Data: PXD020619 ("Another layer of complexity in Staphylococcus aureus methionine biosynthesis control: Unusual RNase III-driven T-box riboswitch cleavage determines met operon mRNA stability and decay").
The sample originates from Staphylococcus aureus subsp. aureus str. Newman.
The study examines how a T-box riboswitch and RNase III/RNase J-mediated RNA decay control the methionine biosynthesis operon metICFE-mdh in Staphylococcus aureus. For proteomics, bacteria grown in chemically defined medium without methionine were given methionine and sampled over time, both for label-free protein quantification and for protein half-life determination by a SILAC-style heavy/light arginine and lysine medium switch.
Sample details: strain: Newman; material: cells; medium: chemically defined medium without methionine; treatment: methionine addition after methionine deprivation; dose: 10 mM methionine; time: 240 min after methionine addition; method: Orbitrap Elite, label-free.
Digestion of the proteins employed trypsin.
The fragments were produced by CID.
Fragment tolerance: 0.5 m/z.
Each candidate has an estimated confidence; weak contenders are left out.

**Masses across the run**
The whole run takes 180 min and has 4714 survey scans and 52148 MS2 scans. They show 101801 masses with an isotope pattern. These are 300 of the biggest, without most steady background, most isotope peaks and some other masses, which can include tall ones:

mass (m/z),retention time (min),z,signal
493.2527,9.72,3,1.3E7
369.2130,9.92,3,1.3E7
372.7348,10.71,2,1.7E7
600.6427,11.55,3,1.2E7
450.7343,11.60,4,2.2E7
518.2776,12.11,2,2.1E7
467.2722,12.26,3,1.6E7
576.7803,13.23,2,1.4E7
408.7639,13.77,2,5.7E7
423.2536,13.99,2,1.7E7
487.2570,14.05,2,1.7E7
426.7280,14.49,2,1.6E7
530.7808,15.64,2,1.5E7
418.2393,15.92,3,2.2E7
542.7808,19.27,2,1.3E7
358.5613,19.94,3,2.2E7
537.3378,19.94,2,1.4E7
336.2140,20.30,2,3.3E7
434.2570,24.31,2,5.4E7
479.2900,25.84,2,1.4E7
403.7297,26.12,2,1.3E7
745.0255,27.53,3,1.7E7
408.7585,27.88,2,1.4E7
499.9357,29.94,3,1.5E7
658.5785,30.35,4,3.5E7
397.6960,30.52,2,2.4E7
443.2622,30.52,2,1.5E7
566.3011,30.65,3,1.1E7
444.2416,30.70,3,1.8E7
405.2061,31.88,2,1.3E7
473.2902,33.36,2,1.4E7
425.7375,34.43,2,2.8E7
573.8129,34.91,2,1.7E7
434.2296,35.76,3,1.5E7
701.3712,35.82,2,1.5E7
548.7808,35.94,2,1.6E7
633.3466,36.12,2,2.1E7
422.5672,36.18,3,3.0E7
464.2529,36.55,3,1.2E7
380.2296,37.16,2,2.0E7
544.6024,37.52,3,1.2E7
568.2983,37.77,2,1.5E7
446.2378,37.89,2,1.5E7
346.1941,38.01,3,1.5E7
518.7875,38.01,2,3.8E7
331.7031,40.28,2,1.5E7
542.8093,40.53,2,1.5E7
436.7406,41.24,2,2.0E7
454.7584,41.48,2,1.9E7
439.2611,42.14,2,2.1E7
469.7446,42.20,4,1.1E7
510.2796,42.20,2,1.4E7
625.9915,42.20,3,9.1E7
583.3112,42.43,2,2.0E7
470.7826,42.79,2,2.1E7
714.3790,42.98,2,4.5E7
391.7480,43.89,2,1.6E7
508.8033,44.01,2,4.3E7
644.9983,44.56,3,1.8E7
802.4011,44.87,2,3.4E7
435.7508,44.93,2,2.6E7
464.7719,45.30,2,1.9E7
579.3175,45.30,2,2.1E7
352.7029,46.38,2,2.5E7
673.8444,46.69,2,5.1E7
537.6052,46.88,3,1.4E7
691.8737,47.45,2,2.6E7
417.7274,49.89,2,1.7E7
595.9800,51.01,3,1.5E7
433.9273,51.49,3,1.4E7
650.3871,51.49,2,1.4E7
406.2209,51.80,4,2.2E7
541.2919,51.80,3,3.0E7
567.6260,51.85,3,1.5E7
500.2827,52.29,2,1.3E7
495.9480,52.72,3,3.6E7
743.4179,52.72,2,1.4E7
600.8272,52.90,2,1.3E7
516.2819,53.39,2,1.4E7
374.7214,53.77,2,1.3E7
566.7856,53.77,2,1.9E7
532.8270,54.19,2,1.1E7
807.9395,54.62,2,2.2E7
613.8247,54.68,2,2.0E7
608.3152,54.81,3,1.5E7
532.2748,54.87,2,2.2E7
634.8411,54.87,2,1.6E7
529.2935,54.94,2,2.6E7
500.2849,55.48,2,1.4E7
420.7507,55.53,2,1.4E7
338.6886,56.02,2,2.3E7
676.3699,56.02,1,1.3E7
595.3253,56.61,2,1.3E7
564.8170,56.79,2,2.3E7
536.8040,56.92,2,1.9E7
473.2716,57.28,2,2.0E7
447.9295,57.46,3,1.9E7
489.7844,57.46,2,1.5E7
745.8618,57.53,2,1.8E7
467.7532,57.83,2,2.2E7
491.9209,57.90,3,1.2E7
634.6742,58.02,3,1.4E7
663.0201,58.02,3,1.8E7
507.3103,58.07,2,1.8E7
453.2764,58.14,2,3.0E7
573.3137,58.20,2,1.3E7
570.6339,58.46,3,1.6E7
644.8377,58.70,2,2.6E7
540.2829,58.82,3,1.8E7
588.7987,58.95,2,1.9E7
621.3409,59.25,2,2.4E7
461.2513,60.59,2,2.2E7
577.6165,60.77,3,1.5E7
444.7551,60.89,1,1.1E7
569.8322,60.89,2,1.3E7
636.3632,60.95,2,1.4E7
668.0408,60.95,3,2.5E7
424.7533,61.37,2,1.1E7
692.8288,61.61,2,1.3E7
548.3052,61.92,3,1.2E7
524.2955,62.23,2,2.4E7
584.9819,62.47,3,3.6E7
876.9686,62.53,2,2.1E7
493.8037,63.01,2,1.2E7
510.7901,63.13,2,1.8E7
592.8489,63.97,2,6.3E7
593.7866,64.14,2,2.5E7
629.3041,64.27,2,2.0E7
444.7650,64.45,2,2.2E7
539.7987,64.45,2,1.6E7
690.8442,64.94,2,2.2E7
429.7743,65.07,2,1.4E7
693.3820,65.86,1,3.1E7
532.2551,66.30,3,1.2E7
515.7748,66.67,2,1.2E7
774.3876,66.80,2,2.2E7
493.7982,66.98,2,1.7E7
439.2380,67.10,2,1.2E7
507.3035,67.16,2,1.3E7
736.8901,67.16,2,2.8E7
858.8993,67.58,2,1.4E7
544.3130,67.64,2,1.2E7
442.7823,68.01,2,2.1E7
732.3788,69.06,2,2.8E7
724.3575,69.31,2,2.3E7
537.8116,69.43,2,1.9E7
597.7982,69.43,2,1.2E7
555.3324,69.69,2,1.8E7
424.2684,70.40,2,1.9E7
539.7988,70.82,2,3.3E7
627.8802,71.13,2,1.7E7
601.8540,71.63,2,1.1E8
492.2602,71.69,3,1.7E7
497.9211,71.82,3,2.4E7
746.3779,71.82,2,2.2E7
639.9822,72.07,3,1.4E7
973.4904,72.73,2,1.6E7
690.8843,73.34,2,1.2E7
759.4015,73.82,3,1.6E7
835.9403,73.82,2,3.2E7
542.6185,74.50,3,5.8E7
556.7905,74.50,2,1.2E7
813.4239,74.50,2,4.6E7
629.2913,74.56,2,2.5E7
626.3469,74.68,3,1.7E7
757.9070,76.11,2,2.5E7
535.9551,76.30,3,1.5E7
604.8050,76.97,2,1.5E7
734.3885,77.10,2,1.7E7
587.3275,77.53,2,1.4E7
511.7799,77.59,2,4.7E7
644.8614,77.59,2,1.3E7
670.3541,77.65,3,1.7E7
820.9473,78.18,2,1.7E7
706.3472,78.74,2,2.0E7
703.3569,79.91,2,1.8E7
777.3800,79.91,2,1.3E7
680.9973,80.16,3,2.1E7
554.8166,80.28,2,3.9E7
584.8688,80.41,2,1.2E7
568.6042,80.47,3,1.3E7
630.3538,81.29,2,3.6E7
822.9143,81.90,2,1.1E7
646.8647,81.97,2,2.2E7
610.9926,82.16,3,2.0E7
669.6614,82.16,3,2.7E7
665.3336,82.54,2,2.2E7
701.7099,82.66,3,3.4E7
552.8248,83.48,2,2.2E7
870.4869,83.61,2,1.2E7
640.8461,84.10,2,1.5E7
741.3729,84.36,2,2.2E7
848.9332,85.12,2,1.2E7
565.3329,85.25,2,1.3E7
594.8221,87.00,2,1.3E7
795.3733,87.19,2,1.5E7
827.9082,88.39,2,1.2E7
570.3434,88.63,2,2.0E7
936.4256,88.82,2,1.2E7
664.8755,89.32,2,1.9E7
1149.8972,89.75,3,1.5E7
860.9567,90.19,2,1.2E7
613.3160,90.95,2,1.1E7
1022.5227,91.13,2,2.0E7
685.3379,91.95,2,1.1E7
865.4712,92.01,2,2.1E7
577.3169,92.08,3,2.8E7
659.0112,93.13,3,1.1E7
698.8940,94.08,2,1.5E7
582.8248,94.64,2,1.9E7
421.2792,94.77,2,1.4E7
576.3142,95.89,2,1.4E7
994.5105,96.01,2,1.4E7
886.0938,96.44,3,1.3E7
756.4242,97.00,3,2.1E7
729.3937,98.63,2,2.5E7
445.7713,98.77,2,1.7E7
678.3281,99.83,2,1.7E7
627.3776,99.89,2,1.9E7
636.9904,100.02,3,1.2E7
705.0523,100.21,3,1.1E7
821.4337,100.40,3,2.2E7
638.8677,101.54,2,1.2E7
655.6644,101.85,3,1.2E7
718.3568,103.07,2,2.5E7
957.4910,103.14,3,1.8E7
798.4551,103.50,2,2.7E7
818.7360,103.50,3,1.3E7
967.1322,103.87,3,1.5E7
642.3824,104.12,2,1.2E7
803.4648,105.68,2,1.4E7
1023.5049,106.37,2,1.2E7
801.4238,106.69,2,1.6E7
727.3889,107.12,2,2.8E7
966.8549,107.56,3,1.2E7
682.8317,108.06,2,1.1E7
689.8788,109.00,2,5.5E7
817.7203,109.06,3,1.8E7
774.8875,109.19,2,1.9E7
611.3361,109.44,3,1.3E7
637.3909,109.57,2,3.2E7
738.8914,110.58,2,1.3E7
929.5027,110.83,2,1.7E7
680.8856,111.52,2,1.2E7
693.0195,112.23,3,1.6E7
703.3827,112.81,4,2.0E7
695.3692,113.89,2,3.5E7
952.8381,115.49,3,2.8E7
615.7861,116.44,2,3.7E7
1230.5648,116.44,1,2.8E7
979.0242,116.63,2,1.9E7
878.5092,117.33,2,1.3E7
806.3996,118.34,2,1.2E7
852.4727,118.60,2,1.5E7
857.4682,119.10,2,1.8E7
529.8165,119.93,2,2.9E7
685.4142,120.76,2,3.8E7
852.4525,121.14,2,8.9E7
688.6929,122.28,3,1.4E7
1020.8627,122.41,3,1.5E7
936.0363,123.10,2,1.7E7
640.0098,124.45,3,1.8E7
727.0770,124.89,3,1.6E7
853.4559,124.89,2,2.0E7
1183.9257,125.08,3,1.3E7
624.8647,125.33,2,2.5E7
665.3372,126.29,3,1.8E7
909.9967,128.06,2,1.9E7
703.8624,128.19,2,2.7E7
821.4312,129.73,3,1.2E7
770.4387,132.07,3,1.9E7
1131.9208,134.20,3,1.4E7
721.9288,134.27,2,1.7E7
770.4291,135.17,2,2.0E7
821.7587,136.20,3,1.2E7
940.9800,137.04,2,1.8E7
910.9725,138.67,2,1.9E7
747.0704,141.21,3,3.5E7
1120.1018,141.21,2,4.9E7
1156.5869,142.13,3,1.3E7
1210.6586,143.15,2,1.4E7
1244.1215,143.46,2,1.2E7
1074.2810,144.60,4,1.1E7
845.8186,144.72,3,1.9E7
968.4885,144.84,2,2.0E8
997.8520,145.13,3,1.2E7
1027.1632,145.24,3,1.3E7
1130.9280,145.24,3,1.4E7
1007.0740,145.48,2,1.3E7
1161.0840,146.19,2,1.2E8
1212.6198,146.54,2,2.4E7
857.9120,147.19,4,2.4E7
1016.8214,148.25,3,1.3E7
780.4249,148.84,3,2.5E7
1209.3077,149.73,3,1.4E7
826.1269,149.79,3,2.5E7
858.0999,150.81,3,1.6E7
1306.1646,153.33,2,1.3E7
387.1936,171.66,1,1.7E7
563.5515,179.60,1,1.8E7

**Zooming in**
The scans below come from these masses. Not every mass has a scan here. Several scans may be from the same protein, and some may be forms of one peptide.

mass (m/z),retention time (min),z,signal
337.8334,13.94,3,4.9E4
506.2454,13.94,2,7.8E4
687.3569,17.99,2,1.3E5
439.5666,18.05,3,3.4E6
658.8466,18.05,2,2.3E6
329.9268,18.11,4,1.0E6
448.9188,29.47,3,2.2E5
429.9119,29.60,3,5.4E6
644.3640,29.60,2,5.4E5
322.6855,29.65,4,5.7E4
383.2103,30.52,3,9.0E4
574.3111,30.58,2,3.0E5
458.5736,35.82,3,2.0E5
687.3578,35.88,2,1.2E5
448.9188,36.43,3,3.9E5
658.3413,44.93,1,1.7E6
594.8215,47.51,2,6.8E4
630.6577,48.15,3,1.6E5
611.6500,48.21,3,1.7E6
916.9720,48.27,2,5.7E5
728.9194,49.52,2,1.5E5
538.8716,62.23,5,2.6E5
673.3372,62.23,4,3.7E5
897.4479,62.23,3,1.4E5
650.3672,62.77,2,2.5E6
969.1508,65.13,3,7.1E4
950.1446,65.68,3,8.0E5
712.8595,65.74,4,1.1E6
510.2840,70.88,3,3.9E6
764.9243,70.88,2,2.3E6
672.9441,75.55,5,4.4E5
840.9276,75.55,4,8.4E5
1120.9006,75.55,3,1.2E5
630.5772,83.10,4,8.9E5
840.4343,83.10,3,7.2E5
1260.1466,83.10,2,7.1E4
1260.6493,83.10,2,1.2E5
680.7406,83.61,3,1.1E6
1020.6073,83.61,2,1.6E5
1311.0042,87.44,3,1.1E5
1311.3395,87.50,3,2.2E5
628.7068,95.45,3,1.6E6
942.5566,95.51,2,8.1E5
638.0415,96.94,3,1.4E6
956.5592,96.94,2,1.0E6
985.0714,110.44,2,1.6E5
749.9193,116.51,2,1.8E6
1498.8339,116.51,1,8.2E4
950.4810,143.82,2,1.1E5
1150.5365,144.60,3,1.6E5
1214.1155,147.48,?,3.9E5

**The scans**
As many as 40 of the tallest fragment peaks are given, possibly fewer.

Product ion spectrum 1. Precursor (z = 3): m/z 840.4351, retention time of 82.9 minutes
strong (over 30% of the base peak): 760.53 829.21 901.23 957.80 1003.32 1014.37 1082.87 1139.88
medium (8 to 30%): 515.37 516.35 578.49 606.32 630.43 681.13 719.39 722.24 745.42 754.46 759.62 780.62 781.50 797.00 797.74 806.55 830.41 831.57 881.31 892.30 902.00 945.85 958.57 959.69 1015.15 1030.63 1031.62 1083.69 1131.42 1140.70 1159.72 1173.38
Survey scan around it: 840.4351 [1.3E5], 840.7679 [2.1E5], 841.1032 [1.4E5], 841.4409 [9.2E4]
Peptide candidates:
  LQNHLIQLREDEAEAEDNLLR [almost certain]
Peak labels:
  515.37 y4
  516.35 y4 iso1
  606.32 b5
  630.43 y5
  681.13 b11++
  719.39 b6
  722.24 y18+++
  745.42 b12++
  759.62 y6
  760.53 y19+++
  780.62 y13++
  881.31 b15++
  901.23 y15++
  945.85 b16++
  957.80 y16++
  1003.32 b17++
  1014.37 y17++
  1030.63 y9
  1031.62 y9 iso1
  1082.87 y18++
  1139.88 y19++
  1159.72 y10
  1173.38 b20++

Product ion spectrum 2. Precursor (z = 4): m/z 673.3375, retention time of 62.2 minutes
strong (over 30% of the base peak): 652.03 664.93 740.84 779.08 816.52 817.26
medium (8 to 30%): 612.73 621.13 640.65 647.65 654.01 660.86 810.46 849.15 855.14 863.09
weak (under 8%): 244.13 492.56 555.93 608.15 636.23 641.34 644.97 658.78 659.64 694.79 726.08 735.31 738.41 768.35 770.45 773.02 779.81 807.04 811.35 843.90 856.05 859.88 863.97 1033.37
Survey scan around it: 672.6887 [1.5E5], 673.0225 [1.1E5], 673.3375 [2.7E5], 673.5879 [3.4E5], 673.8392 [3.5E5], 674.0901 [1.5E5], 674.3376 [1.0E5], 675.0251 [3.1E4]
Peptide candidates:
  NEIDHEVRDVNEQFSERPIHVK [almost certain]
Peak labels:
  244.13 b2
  621.13 y10++
  652.03 y16+++
  726.08 b12++
  738.41 b6
  740.84 y18+++
  779.08 y19+++
  816.52 y20+++
  849.15 b21+++ or y14++

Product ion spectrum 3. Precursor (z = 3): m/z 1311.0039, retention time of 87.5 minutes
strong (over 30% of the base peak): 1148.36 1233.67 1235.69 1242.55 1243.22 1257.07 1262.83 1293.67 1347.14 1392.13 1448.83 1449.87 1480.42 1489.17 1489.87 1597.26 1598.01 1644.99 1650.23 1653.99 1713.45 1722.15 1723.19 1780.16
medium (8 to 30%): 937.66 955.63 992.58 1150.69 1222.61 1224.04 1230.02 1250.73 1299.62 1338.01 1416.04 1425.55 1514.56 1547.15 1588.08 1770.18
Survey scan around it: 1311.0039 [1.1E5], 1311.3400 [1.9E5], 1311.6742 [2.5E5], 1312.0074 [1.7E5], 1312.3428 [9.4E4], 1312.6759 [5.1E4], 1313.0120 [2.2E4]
Peptide candidates:
  EVFIHLTDKSETIRPELSNASDKVASASSLSQDEVK [about even]
Peak labels:
  937.66 b8-H2O
  955.63 b8
  992.58 y9
  1148.36 y32+++ or b32+++
  1150.69 y11
  1242.55 b22++
  1299.62 b11
  1416.04 y27-H2O++
  1448.83 y14
  1489.17 y28++
  1588.08 y30-H2O++
  1597.26 y30++
  1722.15 y32++ or y17
  1770.18 b33-H2O++ or y33-NH3++

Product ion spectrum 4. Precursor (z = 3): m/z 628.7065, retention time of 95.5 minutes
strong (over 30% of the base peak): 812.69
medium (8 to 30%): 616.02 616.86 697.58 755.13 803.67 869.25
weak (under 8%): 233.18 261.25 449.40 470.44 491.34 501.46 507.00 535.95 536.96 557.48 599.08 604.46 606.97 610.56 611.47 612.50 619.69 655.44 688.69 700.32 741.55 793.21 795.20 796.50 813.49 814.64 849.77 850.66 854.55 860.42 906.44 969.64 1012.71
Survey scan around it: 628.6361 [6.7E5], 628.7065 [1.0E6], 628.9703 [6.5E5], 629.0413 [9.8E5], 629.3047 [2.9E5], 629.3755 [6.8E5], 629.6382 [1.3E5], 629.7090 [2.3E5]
Peptide candidates:
  KVVTELALDTGTVSPLLK [highly likely]
Peak labels:
  449.40 y9-H2O++
  535.95 b10++
  741.55 b7
  796.50 y8-H2O
  812.69 b16++
  869.25 b17++ or y17-H2O++
  969.64 b9

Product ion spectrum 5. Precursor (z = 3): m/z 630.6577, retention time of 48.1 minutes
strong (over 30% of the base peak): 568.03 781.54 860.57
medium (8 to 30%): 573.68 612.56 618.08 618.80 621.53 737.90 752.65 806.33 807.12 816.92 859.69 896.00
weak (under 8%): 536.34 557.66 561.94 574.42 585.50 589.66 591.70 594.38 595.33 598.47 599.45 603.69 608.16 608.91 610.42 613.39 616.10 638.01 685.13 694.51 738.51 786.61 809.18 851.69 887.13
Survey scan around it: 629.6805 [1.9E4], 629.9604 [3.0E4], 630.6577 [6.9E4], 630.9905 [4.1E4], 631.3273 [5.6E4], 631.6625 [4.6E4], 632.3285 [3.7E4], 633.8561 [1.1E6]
Peptide candidates:
  VASASSLSQDEVK(cam)ELNR [less likely]
  VASASSLSQD(cam)EVKELNR [less likely]
  VASASSLSQDE(cam)VKELNR [less likely]
  VASASSLSQDEVKE(cam)LNR [less likely]
The fragments leave the site open.
Peak labels (first sequence):
  594.38 y9++
  638.01 y10++
  694.51 y11++
  737.90 y12++
  781.54 y13++
  816.92 y14++
  860.57 y15++
  896.00 y16++

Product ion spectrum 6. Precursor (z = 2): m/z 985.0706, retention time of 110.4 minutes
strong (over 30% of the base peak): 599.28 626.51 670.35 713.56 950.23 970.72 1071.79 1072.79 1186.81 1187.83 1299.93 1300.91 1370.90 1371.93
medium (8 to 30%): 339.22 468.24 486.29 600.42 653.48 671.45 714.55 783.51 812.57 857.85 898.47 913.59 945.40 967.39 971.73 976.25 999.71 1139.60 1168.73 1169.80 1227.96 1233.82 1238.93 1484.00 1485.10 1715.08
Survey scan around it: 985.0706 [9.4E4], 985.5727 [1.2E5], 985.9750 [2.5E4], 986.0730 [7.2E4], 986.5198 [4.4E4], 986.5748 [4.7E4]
Peptide candidates:
  (cam)-VVTELALDTGTVSPLLKR [more likely than not]
Peak labels:
  339.22 b3-H2O
  468.24 b4-H2O
  486.29 b4
  599.28 b5
  600.42 b5 iso1
  626.51 y5
  653.48 b6-NH3
  670.35 b6
  671.45 b6 iso1
  713.56 y6
  714.55 y6 iso1
  783.51 b7
  812.57 y7
  857.85 y16++
  898.47 b8
  913.59 y8
  970.72 y9
  971.73 y9 iso1
  976.25 precursor-H2O++
  999.71 b9
  1071.79 y10
  1072.79 y10 iso1
  1139.60 b11-H2O
  1168.73 y11-H2O
  1169.80 y11-NH3
  1186.81 y11
  1187.83 y11 iso1
  1299.93 y12
  1300.91 y12 iso1
  1370.90 y13
  1371.93 y13 iso1
  1484.00 y14

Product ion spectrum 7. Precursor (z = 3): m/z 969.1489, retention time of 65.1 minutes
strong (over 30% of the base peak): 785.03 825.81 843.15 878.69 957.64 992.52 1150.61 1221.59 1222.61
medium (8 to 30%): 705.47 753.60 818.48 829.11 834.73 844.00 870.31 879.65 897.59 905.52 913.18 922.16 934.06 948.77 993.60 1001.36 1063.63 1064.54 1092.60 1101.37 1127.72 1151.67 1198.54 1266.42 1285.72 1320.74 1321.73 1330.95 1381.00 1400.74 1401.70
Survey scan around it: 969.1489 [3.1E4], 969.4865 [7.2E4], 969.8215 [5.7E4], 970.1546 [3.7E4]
Peptide candidates:
  SETIRPELSNASDK(cam)VASASSLSQDEVK [about even]
  (cam)-SETIRPELSNASDKVASASSLSQDEVK [less likely]
  SETIRPE(cam)LSNASDKVASASSLSQDEVK [less likely]
The fragments leave the site open.
Peak labels (first sequence):
  705.47 y6
  753.60 y14++
  818.48 y7
  825.81 y23+++
  843.15 b15++
  878.69 b16++
  905.52 y8
  913.18 b17-H2O++
  922.16 b17++
  948.77 b18-H2O++
  957.64 b18++
  992.52 y9
  993.60 y9 iso1
  1001.36 b19++
  1063.63 y10
  1064.54 y10 iso1
  1101.37 b21++
  1127.72 b10
  1150.61 y11
  1151.67 y11 iso1
  1198.54 b11
  1221.59 y12
  1222.61 y12 iso1
  1266.42 b24++
  1285.72 b12
  1320.74 y13
  1321.73 y13 iso1
  1330.95 b25++
  1400.74 b13
  1401.70 b13 iso1

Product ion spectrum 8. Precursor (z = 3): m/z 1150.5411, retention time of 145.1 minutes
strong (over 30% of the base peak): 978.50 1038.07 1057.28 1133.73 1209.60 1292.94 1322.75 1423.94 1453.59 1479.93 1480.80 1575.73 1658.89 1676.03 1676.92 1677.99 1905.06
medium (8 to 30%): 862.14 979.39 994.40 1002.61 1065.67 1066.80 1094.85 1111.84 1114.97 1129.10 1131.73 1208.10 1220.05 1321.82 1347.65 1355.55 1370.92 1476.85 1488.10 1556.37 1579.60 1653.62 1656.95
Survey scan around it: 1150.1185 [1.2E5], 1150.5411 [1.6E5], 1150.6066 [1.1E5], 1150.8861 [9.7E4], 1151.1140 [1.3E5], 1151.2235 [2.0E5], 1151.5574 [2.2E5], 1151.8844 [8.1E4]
Peptide candidates: no reliable match

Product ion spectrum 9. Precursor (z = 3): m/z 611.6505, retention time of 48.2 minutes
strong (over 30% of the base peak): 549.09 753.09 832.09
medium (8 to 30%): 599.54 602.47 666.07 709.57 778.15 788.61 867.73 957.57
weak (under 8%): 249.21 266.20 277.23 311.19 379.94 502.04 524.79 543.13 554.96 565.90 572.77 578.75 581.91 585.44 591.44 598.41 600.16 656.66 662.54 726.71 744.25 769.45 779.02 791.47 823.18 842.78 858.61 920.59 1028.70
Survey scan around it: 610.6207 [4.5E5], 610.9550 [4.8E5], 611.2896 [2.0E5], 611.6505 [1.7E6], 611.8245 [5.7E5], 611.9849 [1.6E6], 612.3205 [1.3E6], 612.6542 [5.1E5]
Peptide candidates:
  VASASSLSQDEVKELNR [almost certain]
Peak labels:
  266.20 y4++
  311.19 b4-H2O
  379.94 y6++
  502.04 y8++
  549.09 y15-H2O+++
  565.90 y9++
  598.41 b7-H2O
  666.07 y11++
  709.57 y12++
  753.09 y13++
  788.61 y14++
  832.09 y15++
  867.73 y16++

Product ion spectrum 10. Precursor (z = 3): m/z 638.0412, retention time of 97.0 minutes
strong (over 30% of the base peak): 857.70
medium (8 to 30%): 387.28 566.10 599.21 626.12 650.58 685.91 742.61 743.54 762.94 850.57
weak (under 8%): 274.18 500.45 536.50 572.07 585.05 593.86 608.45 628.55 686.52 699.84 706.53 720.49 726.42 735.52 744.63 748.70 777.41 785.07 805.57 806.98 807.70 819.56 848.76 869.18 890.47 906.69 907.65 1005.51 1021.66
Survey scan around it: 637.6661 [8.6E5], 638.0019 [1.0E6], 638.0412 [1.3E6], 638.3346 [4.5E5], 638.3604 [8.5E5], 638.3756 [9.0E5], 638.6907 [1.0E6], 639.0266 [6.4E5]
Peptide candidates:
  VVTELALDTGTVSPLLKR [almost certain]
Peak labels:
  500.45 b10++
  536.50 y10++
  566.10 y16-H2O+++
  593.86 y11++
  599.21 y17-H2O+++
  608.45 y5-H2O
  650.58 y12++
  685.91 y13++
  726.42 b7
  742.61 y14++
  805.57 b16++
  806.98 y15++
  857.70 y16++

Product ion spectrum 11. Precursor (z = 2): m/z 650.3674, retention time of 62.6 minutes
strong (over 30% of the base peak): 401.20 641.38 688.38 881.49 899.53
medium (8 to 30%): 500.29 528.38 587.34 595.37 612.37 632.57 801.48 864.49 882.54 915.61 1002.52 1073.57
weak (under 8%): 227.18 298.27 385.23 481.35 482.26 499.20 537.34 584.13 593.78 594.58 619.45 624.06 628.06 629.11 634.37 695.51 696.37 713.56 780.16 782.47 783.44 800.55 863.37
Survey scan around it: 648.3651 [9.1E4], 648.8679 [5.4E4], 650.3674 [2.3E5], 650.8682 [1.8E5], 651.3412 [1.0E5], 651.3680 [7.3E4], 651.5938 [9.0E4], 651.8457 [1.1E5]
Peptide candidates:
  LLASNLTSVPER [almost certain]
Peak labels:
  227.18 b2
  298.27 b3
  385.23 b4
  401.20 y3
  481.35 b5-H2O
  499.20 b5
  500.29 y4
  528.38 y10-H2O++
  537.34 y10++
  587.34 y5
  593.78 y11++
  595.37 b6-NH3
  612.37 b6
  641.38 precursor-H2O++
  688.38 y6
  695.51 b7-H2O
  713.56 b7
  782.47 b8-H2O
  800.55 b8
  801.48 y7
  881.49 b9-H2O
  899.53 b9
  915.61 y8
  1002.52 y9
  1073.57 y10

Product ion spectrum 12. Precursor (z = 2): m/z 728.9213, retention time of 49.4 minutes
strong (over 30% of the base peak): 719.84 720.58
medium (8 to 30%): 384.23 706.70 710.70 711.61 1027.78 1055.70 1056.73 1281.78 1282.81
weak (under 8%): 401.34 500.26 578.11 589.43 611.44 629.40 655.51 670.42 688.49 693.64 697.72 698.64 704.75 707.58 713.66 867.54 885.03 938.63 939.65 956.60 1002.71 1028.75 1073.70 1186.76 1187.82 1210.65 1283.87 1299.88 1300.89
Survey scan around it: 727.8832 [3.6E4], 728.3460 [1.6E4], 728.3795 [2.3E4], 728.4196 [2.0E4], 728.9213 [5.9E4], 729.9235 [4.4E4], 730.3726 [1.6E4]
Peptide candidates:
  RLLASNLTSVPER as its M+1 isotope [almost certain]
Peak labels:
  384.23 y3-NH3
  401.34 y3
  500.26 y4
  655.51 b6
  670.42 y6-H2O
  688.49 y6
  719.84 precursor-H2O++
  938.63 b9-H2O
  956.60 b9
  1002.71 y9
  1027.78 a10
  1055.70 b10
  1056.73 b10 iso1
  1073.70 y10
  1186.76 y11
  1187.82 y11 iso1
  1281.78 b12
  1299.88 y12
  1300.89 y12 iso1

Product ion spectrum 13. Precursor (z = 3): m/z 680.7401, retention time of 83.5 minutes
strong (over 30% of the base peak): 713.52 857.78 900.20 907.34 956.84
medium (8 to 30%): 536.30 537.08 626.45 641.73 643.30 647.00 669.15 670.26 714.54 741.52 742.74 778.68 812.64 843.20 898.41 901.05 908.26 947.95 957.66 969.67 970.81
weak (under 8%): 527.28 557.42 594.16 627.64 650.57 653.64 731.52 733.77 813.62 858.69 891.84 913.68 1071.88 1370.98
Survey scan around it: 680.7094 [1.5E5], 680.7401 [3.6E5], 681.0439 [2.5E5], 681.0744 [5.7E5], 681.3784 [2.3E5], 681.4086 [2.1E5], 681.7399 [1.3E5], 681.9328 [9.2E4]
Relative to scan 10, the neutral mass is about 128.10 Da heavier. Shared peaks include scan 10's y11++, y12++, y14++ and y16++.
Peptide candidates:
  KVVTELALDTGTVSPLLKR [almost certain]
Peak labels:
  536.30 y10++ or b10++
  557.42 b5
  594.16 y11++
  626.45 y5
  627.64 y5 iso1
  650.57 y12++
  713.52 y6
  714.54 y6 iso1
  741.52 b7
  742.74 y14++
  812.64 y7
  813.62 y7 iso1
  857.78 y16++
  907.34 y17++
  913.68 y8
  956.84 y18++
  969.67 b9
  1071.88 y10
  1370.98 y13

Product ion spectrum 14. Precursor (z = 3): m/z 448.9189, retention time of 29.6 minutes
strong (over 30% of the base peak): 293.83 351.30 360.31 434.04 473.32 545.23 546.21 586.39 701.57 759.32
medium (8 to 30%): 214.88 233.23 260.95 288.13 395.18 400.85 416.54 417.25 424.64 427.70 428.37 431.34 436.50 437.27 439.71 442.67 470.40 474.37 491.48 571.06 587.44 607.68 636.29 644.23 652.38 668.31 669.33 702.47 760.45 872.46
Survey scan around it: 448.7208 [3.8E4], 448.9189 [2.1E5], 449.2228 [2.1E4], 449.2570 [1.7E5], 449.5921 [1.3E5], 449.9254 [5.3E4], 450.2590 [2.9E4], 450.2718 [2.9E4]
Peptide candidates:
  RMEQVDLIK(cam)R [more likely than not]
Peak labels:
  288.13 b2
  293.83 y4++
  351.30 y5++
  360.31 y2
  400.85 y6++
  417.25 b3
  427.70 b7-H2O++
  473.32 y3
  474.37 y3 iso1
  545.23 b4
  546.21 b4 iso1
  586.39 y4
  587.44 y4 iso1
  644.23 b5
  701.57 y5
  702.47 y5 iso1
  759.32 b6
  760.45 b6 iso1
  872.46 b7

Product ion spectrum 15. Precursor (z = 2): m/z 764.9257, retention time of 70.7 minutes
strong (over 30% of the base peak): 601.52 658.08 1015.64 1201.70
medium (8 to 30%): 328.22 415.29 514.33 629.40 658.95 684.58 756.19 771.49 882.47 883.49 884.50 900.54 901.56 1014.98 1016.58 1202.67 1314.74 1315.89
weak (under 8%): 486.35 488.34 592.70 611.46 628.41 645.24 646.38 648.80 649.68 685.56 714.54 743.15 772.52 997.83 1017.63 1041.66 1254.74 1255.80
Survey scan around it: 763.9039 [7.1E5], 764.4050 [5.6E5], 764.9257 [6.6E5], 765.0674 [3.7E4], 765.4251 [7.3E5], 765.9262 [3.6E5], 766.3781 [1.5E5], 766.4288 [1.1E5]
Peptide candidates:
  TILWDESPVNVKK [almost certain]
Peak labels:
  328.22 b3
  486.35 a4
  488.34 y4
  514.33 b4
  601.52 y10++
  611.46 b5-H2O
  629.40 b5
  658.08 y11++
  684.58 y6
  685.56 y6 iso1
  714.54 y12++
  756.19 precursor-H2O++
  771.49 y7
  772.52 y7 iso1
  882.47 y8-H2O
  883.49 y8-NH3
  900.54 y8
  901.56 y8 iso1
  1015.64 y9
  1016.58 y9 iso1
  1041.66 b9
  1201.70 y10
  1202.67 y10 iso1
  1254.74 b11
  1255.80 b11 iso1
  1314.74 y11
  1315.89 y11 iso1

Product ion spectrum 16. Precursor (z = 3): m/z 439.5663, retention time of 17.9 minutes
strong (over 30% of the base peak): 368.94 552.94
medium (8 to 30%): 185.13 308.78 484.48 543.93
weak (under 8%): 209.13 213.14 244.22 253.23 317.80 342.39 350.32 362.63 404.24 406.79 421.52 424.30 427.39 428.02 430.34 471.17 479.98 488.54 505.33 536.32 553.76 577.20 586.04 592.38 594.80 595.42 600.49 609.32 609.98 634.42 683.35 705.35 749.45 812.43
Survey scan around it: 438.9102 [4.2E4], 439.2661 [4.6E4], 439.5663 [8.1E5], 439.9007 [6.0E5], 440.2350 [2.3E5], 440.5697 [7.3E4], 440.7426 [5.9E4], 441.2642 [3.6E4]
Peptide candidates:
  VIHAFDETKEK [almost certain]
Peak labels:
  185.13 a2
  213.14 b2
  253.23 y4++
  308.78 y5-H2O++
  317.80 y5++
  342.39 b6++
  350.32 b3
  368.94 y9+++
  404.24 y3
  484.48 y8++
  505.33 y4
  543.93 y9-H2O++
  552.94 y9++
  586.04 b10++
  609.32 y10++
  634.42 y5
  683.35 b6
  749.45 y6
  812.43 b7

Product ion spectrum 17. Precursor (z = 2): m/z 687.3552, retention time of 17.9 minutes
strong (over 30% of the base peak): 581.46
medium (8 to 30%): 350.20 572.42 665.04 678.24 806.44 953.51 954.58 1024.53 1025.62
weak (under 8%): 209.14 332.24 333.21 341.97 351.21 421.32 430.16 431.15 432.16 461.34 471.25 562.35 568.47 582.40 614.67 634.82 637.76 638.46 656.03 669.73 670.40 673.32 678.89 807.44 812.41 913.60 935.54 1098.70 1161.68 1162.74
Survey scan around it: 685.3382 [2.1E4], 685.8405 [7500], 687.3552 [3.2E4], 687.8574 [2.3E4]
Compared with scan 16, this peptide measures about 57.02 Da heavier. Recurring here: scan 16's b3 and b7. Shifted by that mass, divided by the ion's charge: that scan's y3 to 461.34, y4 to 562.35, y6 to 806.44, y9++ to 581.46.
Peptide candidates:
  VIHAFDETK(cam)EK [more likely than not]
  VIHAFDETKE(cam)K [less likely]
The fragments leave the site open.
Peak labels (first sequence):
  332.24 b3-H2O
  350.20 b3
  351.21 b3 iso1
  421.32 b4
  461.34 y3
  562.35 y4
  568.47 b5
  572.42 y9-H2O++
  581.46 y9++
  673.32 y5-H2O
  678.24 precursor-H2O++
  806.44 y6
  807.44 y6 iso1
  812.41 b7
  913.60 b8
  935.54 y7-H2O
  953.51 y7
  954.58 y7 iso1
  1024.53 y8
  1025.62 y8 iso1
  1098.70 b9
  1161.68 y9
  1162.74 y9 iso1

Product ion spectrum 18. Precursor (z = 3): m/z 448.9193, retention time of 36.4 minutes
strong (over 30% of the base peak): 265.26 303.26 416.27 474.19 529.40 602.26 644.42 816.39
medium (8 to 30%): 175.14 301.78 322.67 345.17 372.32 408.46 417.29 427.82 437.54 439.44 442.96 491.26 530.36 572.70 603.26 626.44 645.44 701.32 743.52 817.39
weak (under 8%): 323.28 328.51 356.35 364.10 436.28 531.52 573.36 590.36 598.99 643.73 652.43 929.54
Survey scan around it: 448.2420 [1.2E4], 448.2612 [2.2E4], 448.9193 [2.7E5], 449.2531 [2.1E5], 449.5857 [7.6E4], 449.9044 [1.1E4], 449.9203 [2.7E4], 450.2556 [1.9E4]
Peptide candidates:
  (cam)-RMEQVDLIKR [more likely than not]
  RM(cam)EQVDLIKR [less likely]
The fragments leave the site open.
Peak labels (first sequence):
  175.14 y1
  265.26 y4++
  301.78 b4++
  303.26 y2
  322.67 y5++
  345.17 b2
  372.32 y6++
  416.27 y3
  417.29 y3 iso1
  436.28 y7++
  442.96 precursor-H2O+++
  474.19 b3
  529.40 y4
  530.36 y4 iso1
  602.26 b4
  603.26 b4 iso1
  626.44 y5-H2O
  644.42 y5
  645.44 y5 iso1
  701.32 b5
  743.52 y6
  816.39 b6
  817.39 b6 iso1
  929.54 b7

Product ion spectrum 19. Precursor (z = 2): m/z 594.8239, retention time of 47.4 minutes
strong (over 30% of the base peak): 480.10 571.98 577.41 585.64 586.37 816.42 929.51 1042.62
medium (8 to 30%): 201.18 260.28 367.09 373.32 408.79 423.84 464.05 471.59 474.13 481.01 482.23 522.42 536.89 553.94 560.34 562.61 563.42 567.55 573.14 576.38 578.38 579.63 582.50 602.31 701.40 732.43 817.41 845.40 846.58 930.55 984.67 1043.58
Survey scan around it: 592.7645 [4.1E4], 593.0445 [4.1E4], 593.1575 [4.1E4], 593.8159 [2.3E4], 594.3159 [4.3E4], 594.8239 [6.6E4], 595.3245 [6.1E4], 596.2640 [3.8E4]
Peptide candidates:
  RM(cam)EQVDLIK [less likely]
  (cam)-RMEQVDLIK [less likely]
  RME(cam)QVDLIK [less likely]
The fragments leave the site open.
Peak labels (first sequence):
  260.28 y2
  373.32 y3
  408.79 b6++
  474.13 b3
  585.64 precursor-H2O++
  602.31 b4
  701.40 b5
  816.42 b6
  817.41 b6 iso1
  929.51 b7
  930.55 b7 iso1
  1042.62 b8
  1043.58 b8 iso1

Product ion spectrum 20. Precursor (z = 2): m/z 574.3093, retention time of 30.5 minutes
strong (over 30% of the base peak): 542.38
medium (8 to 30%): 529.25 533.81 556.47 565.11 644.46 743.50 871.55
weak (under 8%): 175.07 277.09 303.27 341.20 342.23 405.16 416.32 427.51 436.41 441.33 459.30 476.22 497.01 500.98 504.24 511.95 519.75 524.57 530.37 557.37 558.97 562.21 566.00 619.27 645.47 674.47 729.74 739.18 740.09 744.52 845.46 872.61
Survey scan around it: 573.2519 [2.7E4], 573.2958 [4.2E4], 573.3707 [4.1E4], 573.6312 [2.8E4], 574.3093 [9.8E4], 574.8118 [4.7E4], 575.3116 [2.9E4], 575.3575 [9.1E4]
Peptide candidates:
  M(ox)EQVDLIKR [almost certain]
Peak labels:
  175.07 y1
  277.09 b2
  303.27 y2
  405.16 b3
  416.32 y3
  436.41 y7++
  476.22 a4
  500.98 y8++
  504.24 b4
  529.25 y4
  530.37 y4 iso1
  565.11 precursor-H2O++
  619.27 b5
  644.46 y5
  645.47 y5 iso1
  743.50 y6
  744.52 y6 iso1
  845.46 b7
  871.55 y7
  872.61 y7 iso1

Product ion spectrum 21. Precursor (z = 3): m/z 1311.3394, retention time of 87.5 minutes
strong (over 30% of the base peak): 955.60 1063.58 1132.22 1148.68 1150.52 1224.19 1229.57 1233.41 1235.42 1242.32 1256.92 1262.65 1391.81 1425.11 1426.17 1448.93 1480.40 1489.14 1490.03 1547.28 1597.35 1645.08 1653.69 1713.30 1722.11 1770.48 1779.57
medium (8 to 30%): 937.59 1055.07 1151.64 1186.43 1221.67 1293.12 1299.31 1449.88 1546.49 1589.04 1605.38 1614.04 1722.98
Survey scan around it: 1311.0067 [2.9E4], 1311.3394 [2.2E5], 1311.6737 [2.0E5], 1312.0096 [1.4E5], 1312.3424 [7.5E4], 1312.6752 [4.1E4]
Peptide candidates:
  EVFIHLTDKSETIRPELSN(deam)ASDKVASASSLSQDEVK [about even]
Peak labels:
  937.59 b8-H2O
  955.60 b8
  1063.58 y10
  1132.22 y22++
  1148.68 b32+++ or y32+++
  1150.52 y11
  1151.64 y11 iso1
  1186.43 y33+++
  1221.67 y12
  1235.42 y34+++
  1391.81 b25++
  1425.11 y27++
  1448.93 y14
  1449.88 y14 iso1
  1489.14 y28++
  1597.35 y30++
  1605.38 b30-H2O++
  1722.11 y17 or b32++

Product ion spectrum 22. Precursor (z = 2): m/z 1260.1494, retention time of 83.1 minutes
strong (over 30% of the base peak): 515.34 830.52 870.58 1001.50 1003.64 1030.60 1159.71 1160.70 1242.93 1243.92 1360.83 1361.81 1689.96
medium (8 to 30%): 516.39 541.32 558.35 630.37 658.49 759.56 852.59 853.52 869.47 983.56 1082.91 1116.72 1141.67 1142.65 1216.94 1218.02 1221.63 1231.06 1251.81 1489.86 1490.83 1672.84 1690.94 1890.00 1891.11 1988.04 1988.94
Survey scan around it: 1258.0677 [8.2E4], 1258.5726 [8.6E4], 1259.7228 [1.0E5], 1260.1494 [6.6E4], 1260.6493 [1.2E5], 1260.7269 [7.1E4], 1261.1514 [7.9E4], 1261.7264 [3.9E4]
The same neutral mass as scan 1, at another charge and at about the same time. Shared peaks include that scan's y4, y5, y6, y9, y10 and y18++.
Peptide candidates:
  LQNHLIQLREDEAEAEDNLLR [highly likely]
Peak labels:
  515.34 y4
  516.39 y4 iso1
  630.37 y5
  759.56 y6
  830.52 y7
  1030.60 y9
  1082.91 y18++
  1116.72 b9
  1141.67 y10-H2O
  1159.71 y10
  1160.70 y10 iso1
  1360.83 b11
  1361.81 b11 iso1
  1489.86 b12
  1490.83 b12 iso1
  1672.84 y14
  1689.96 b14
  1690.94 b14 iso1
  1890.00 b16
  1891.11 b16 iso1
  1988.04 b17-NH3
  1988.94 b17-NH3 iso1

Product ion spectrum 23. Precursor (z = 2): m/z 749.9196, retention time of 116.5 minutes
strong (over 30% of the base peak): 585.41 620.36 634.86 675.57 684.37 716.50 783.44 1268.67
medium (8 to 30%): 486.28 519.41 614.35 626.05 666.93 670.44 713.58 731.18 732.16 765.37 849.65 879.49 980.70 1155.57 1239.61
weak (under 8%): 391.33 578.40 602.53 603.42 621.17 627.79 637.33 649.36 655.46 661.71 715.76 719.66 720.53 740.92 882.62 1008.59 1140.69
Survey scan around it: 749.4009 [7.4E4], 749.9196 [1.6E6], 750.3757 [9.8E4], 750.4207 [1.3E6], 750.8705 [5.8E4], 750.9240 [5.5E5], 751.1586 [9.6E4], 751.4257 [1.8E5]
Peptide candidates:
  KYNLTYPQFLVL [almost certain]
Peak labels:
  519.41 b4
  578.40 b9++
  620.36 b5
  621.17 b5 iso1
  626.05 b10-H2O++
  634.86 b10++
  684.37 b11++
  716.50 y6
  740.92 precursor-H2O++
  765.37 b6-H2O
  783.44 b6
  879.49 y7
  980.70 y8
  1008.59 b8
  1155.57 b9
  1268.67 b10

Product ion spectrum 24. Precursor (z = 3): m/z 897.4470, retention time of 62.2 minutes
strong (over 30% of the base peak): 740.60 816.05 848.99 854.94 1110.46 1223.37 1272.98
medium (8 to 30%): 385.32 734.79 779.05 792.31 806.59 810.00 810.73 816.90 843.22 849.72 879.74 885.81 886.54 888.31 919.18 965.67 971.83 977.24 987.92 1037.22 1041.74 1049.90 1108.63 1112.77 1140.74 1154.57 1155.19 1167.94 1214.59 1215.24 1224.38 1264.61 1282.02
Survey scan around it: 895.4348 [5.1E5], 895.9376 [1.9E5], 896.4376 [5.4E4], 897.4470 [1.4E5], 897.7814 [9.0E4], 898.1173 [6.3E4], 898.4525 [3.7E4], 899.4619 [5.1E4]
Peptide candidates:
  NEIDHEVRDVNEQFSERPIHVK [almost certain]
Peak labels:
  740.60 y18+++
  779.05 y19+++
  792.31 y13++
  816.05 b20+++
  848.99 b21+++
  849.72 y14++
  965.67 y8
  971.83 b16++
  977.24 y16++
  1041.74 y17++
  1049.90 b17++
  1108.63 b9
  1110.46 y18++
  1112.77 y9
  1154.57 b19++
  1167.94 y19++
  1223.37 b20++
  1272.98 b21++

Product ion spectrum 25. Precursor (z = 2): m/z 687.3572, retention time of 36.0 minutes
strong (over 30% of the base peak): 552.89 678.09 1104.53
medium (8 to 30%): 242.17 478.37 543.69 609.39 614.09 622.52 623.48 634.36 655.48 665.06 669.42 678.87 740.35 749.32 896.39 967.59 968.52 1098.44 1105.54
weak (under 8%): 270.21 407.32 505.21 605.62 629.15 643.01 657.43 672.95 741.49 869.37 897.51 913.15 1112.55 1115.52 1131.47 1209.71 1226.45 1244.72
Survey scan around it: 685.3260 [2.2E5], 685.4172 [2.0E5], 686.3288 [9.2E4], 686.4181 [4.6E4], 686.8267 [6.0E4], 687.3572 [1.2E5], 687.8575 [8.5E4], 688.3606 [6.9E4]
Compared with scan 16, the neutral mass is about 57.02 Da heavier. The peaks in common include scan 16's y4, y5, y6, y9++ and y10++. Shifted by that mass: scan 16's b2 to 270.21, b3 to 407.32, b6 to 740.35, b7 to 869.37.
Peptide candidates:
  (cam)-VIHAFDETKEK [highly likely]
Peak labels:
  242.17 a2
  270.21 b2
  407.32 b3
  478.37 b4
  505.21 y4
  552.89 y9++
  609.39 y10++
  634.36 y5
  678.09 precursor-H2O++
  740.35 b6
  741.49 b6 iso1
  749.32 y6
  869.37 b7
  896.39 y7
  897.51 y7 iso1
  967.59 y8
  968.52 y8 iso1
  1098.44 b9
  1104.53 y9
  1105.54 y9 iso1
  1209.71 b10-H2O

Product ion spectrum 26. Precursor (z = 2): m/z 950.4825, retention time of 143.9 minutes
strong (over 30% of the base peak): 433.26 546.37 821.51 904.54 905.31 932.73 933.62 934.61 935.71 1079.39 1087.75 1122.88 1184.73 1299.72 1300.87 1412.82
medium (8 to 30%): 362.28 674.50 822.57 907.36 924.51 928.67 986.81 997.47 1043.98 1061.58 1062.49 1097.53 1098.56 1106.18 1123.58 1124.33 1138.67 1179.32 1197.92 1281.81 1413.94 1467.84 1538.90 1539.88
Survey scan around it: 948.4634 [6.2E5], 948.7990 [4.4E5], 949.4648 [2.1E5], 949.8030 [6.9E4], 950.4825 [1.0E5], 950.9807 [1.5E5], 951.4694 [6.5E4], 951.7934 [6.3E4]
Peptide candidates:
  EINMLDSYLFQLATNK [almost certain]
Peak labels:
  362.28 y3
  433.26 y4
  546.37 y5
  674.50 y6
  821.51 y7
  822.57 y7 iso1
  934.61 y8
  935.71 y8 iso1
  1061.58 b9-H2O
  1062.49 b9-NH3
  1097.53 y9
  1098.56 y9 iso1
  1184.73 y10
  1299.72 y11
  1300.87 y11 iso1
  1412.82 y12
  1413.94 y12 iso1
  1467.84 b12
  1538.90 b13
  1539.88 b13 iso1

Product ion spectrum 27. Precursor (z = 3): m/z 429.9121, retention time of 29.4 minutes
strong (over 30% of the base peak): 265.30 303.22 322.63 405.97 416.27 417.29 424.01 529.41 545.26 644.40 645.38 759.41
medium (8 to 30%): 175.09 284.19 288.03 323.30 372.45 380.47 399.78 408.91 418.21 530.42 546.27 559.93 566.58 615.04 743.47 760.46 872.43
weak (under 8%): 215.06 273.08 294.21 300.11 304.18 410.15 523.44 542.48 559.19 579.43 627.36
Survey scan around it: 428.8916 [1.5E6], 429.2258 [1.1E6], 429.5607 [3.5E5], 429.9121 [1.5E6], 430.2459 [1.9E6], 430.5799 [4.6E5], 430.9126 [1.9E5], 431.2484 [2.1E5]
Against scan 20, this peptide measures about 140.11 Da heavier. Shared peaks include that scan's y1, y2, y3, y4, y5 and y6. Moved by the same mass: that scan's b3 to 545.26 (b4 here), b5 to 759.41 (b6 here).
Peptide candidates:
  RMEQVDLIKR [almost certain]
Peak labels:
  175.09 y1
  265.30 y4++
  273.08 b4++
  288.03 b2
  303.22 y2
  322.63 b5++ or y5++
  372.45 y6++
  380.47 b6++
  416.27 y3
  424.01 precursor-H2O+++
  529.41 y4
  530.42 y4 iso1
  545.26 b4
  546.27 b4 iso1
  566.58 y9++
  644.40 y5
  645.38 y5 iso1
  743.47 y6
  759.41 b6
  760.46 b6 iso1
  872.43 b7

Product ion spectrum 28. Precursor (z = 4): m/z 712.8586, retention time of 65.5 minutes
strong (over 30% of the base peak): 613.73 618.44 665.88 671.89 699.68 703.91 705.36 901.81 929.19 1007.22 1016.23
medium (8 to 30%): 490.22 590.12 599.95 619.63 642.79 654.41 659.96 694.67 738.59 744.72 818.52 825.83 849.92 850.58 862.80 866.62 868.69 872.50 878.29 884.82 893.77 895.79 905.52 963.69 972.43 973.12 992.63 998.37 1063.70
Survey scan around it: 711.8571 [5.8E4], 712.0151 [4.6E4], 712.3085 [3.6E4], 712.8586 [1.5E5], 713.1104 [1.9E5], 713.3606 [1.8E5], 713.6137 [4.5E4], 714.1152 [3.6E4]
Peptide candidates:
  SETIRPELSNASDKVASASSLSQDEVK [highly likely]
Peak labels:
  490.22 y4
  599.95 b11++
  618.44 y5
  619.63 y5 iso1
  705.36 y6
  744.72 b22+++
  818.52 y7
  825.83 y16++ or b24+++
  849.92 b16++
  868.69 b25+++
  878.29 y25+++
  893.77 b17++
  901.81 b26+++
  905.52 y8
  929.19 b18++
  963.69 b19-H2O++
  972.43 b19++
  992.63 y9
  1007.22 b20-H2O++
  1016.23 b20++
  1063.70 y10 or b21-H2O++

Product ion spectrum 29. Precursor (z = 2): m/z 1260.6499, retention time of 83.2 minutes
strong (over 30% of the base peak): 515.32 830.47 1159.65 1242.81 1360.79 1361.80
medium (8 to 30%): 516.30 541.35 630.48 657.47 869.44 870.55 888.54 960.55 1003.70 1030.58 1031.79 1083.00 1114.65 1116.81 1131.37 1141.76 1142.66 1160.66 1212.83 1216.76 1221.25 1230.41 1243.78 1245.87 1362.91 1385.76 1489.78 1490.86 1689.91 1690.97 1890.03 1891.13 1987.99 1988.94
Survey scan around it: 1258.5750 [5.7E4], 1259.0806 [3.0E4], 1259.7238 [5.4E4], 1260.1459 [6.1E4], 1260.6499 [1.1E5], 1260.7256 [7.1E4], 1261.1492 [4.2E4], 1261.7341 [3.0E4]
Peptide candidates:
  LQNHLIQLREDEAEAEDNLLR as its M+1 isotope [highly likely]
Peak labels:
  515.32 y4
  516.30 y4 iso1
  630.48 y5
  830.47 y7
  960.55 b8
  1030.58 y9
  1116.81 b9
  1159.65 y10
  1160.66 y10 iso1
  1245.87 b10
  1360.79 b11
  1361.80 b11 iso1
  1385.76 y12-H2O
  1489.78 b12
  1490.86 b12 iso1
  1689.91 b14
  1690.97 b14 iso1
  1890.03 b16
  1891.13 b16 iso1
  1987.99 b17-NH3
  1988.94 b17-NH3 iso1

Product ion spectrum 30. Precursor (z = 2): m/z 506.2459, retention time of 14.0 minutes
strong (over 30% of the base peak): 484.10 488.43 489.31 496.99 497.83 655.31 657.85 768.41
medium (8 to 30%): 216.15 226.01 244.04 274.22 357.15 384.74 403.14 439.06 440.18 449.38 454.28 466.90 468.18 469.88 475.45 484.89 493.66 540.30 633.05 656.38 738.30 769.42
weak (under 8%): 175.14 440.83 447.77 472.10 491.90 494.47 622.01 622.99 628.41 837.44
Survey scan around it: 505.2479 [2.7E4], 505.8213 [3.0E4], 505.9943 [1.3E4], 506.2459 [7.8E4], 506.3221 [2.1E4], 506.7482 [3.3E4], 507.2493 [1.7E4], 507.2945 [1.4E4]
Peptide candidates:
  NEIDHEVR [almost certain]
Peak labels:
  175.14 y1
  216.15 a2
  226.01 b2-H2O
  244.04 b2
  274.22 y2
  357.15 b3
  384.74 y6++
  403.14 y3
  449.38 y7++
  454.28 b4-H2O
  472.10 b4
  496.99 precursor-H2O++
  540.30 y4
  655.31 y5
  656.38 y5 iso1
  738.30 b6
  768.41 y6
  769.42 y6 iso1
  837.44 b7

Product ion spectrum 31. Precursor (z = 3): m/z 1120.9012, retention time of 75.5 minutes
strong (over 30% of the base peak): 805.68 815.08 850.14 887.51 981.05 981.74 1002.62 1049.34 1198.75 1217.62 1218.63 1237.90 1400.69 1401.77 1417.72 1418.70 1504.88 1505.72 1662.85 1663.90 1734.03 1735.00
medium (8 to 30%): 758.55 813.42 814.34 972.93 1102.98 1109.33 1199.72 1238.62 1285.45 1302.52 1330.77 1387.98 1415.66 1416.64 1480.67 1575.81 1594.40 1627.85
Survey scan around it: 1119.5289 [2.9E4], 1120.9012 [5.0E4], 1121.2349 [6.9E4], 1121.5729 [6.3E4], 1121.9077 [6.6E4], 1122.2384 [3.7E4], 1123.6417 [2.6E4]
Compared with scan 28, this peptide measures about 512.28 Da heavier. The peaks in common include scan 28's b16++. Shifted by that mass: that scan's y4 to 1002.62 (y8 here), y6 to 1217.62 (y10 here), y7 to 1330.77 (y11 here), y8 to 1417.72 (y12 here), y9 to 1504.88 (y13 here).
Peptide candidates:
  SETIRPELSNASDKVASASSLSQDEVKELNR [almost certain]
Peak labels:
  758.55 y6
  805.68 b15-H2O++
  813.42 b7
  850.14 b16++
  887.51 y7
  981.05 y18++
  1002.62 y8
  1198.75 b11
  1199.72 b11 iso1
  1217.62 y10
  1218.63 y10 iso1
  1237.90 b24++
  1302.52 b25++
  1330.77 y11
  1387.98 y26++
  1400.69 b13
  1401.77 b13 iso1
  1415.66 b27++
  1417.72 y12
  1418.70 y12 iso1
  1480.67 b28++
  1504.88 y13
  1505.72 y13 iso1
  1575.81 y14
  1627.85 b15
  1662.85 y15
  1663.90 y15 iso1
  1734.03 y16
  1735.00 y16 iso1

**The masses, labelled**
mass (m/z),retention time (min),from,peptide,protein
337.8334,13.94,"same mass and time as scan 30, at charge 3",NEIDHEVR,ezrA
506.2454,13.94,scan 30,NEIDHEVR,ezrA
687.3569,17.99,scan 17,VIHAFDETK(cam)EK (uncertain),"mgrA, if the peptide is right"
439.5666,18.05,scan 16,VIHAFDETKEK,mgrA
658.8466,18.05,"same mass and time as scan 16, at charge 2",VIHAFDETKEK,mgrA
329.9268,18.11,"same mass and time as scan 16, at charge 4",VIHAFDETKEK,mgrA
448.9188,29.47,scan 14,RMEQVDLIK(cam)R (uncertain),"mgrA, if the peptide is right"
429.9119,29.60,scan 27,RMEQVDLIKR,mgrA
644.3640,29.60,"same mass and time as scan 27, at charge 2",RMEQVDLIKR,mgrA
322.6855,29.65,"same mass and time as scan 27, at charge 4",RMEQVDLIKR,mgrA
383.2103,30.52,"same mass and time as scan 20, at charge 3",M(ox)EQVDLIKR,mgrA
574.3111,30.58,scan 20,M(ox)EQVDLIKR,mgrA
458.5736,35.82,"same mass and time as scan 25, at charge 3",(cam)-VIHAFDETKEK,mgrA
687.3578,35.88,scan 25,(cam)-VIHAFDETKEK,mgrA
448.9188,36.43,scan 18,(cam)-RMEQVDLIKR (uncertain),"mgrA, if the peptide is right"
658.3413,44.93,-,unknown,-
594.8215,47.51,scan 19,RM(cam)EQVDLIK (only a guess),"mgrA, if the peptide is right"
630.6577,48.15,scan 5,VASASSLSQDEVK(cam)ELNR (only a guess),"mgrA, if the peptide is right"
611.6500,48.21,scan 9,VASASSLSQDEVKELNR,mgrA
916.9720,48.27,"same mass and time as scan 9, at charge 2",VASASSLSQDEVKELNR,mgrA
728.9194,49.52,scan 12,RLLASNLTSVPER as its M+1 isotope,ezrA
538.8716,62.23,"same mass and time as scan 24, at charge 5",NEIDHEVRDVNEQFSERPIHVK,ezrA
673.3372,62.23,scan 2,NEIDHEVRDVNEQFSERPIHVK,ezrA
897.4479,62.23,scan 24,NEIDHEVRDVNEQFSERPIHVK,ezrA
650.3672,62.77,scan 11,LLASNLTSVPER,ezrA
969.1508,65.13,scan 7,SETIRPELSNASDK(cam)VASASSLSQDEVK (only a guess),"mgrA, if the peptide is right"
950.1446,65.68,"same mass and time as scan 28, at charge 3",SETIRPELSNASDKVASASSLSQDEVK,mgrA
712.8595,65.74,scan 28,SETIRPELSNASDKVASASSLSQDEVK,mgrA
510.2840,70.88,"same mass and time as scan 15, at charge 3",TILWDESPVNVKK,mgrA
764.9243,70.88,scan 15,TILWDESPVNVKK,mgrA
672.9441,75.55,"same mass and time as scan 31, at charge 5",SETIRPELSNASDKVASASSLSQDEVKELNR,mgrA
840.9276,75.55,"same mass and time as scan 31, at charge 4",SETIRPELSNASDKVASASSLSQDEVKELNR,mgrA
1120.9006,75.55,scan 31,SETIRPELSNASDKVASASSLSQDEVKELNR,mgrA
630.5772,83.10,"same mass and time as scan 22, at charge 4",LQNHLIQLREDEAEAEDNLLR,ezrA
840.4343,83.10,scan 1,LQNHLIQLREDEAEAEDNLLR,ezrA
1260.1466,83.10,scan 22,LQNHLIQLREDEAEAEDNLLR,ezrA
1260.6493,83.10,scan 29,LQNHLIQLREDEAEAEDNLLR as its M+1 isotope,ezrA
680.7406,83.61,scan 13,KVVTELALDTGTVSPLLKR,mgrA
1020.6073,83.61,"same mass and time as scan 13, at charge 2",KVVTELALDTGTVSPLLKR,mgrA
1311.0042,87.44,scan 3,EVFIHLTDKSETIRPELSNASDKVASASSLSQDEVK (uncertain),"mgrA, if the peptide is right"
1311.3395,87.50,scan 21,EVFIHLTDKSETIRPELSN(deam)ASDKVASASSLSQDEVK (uncertain),"mgrA, if the peptide is right"
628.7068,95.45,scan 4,KVVTELALDTGTVSPLLK,mgrA
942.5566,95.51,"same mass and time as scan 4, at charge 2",KVVTELALDTGTVSPLLK,mgrA
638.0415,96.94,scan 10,VVTELALDTGTVSPLLKR,mgrA
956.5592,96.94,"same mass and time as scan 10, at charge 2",VVTELALDTGTVSPLLKR,mgrA
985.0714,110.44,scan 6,(cam)-VVTELALDTGTVSPLLKR (uncertain),"mgrA, if the peptide is right"
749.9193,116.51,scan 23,KYNLTYPQFLVL,mgrA
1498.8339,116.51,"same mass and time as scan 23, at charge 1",KYNLTYPQFLVL,mgrA
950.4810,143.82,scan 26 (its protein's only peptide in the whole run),EINMLDSYLFQLATNK,Uncharacterized protein (A0A0H3KF72) (rests on one peptide)
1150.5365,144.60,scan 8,unknown,-
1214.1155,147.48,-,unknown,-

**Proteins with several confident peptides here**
- Scans 1, 2, 11, 12, 22, 24, 29 and 30: 5 peptides of Septation ring formation regulator EzrA (ezrA, A6QHQ1). These scans cover residues 402-422, 433-445 and 451-472 of its 564 residues.
- Scans 4, 9, 10, 13, 15, 16, 20, 23, 25, 27, 28 and 31: 11 peptides of HTH-type transcriptional regulator MgrA (mgrA, P0C1S0). These scans cover residues 33-84, 102-132 and 137-147 of its 147 residues. Scans 3, 5, 6, 7, 14, 17, 18, 19 and 21 may belong here too.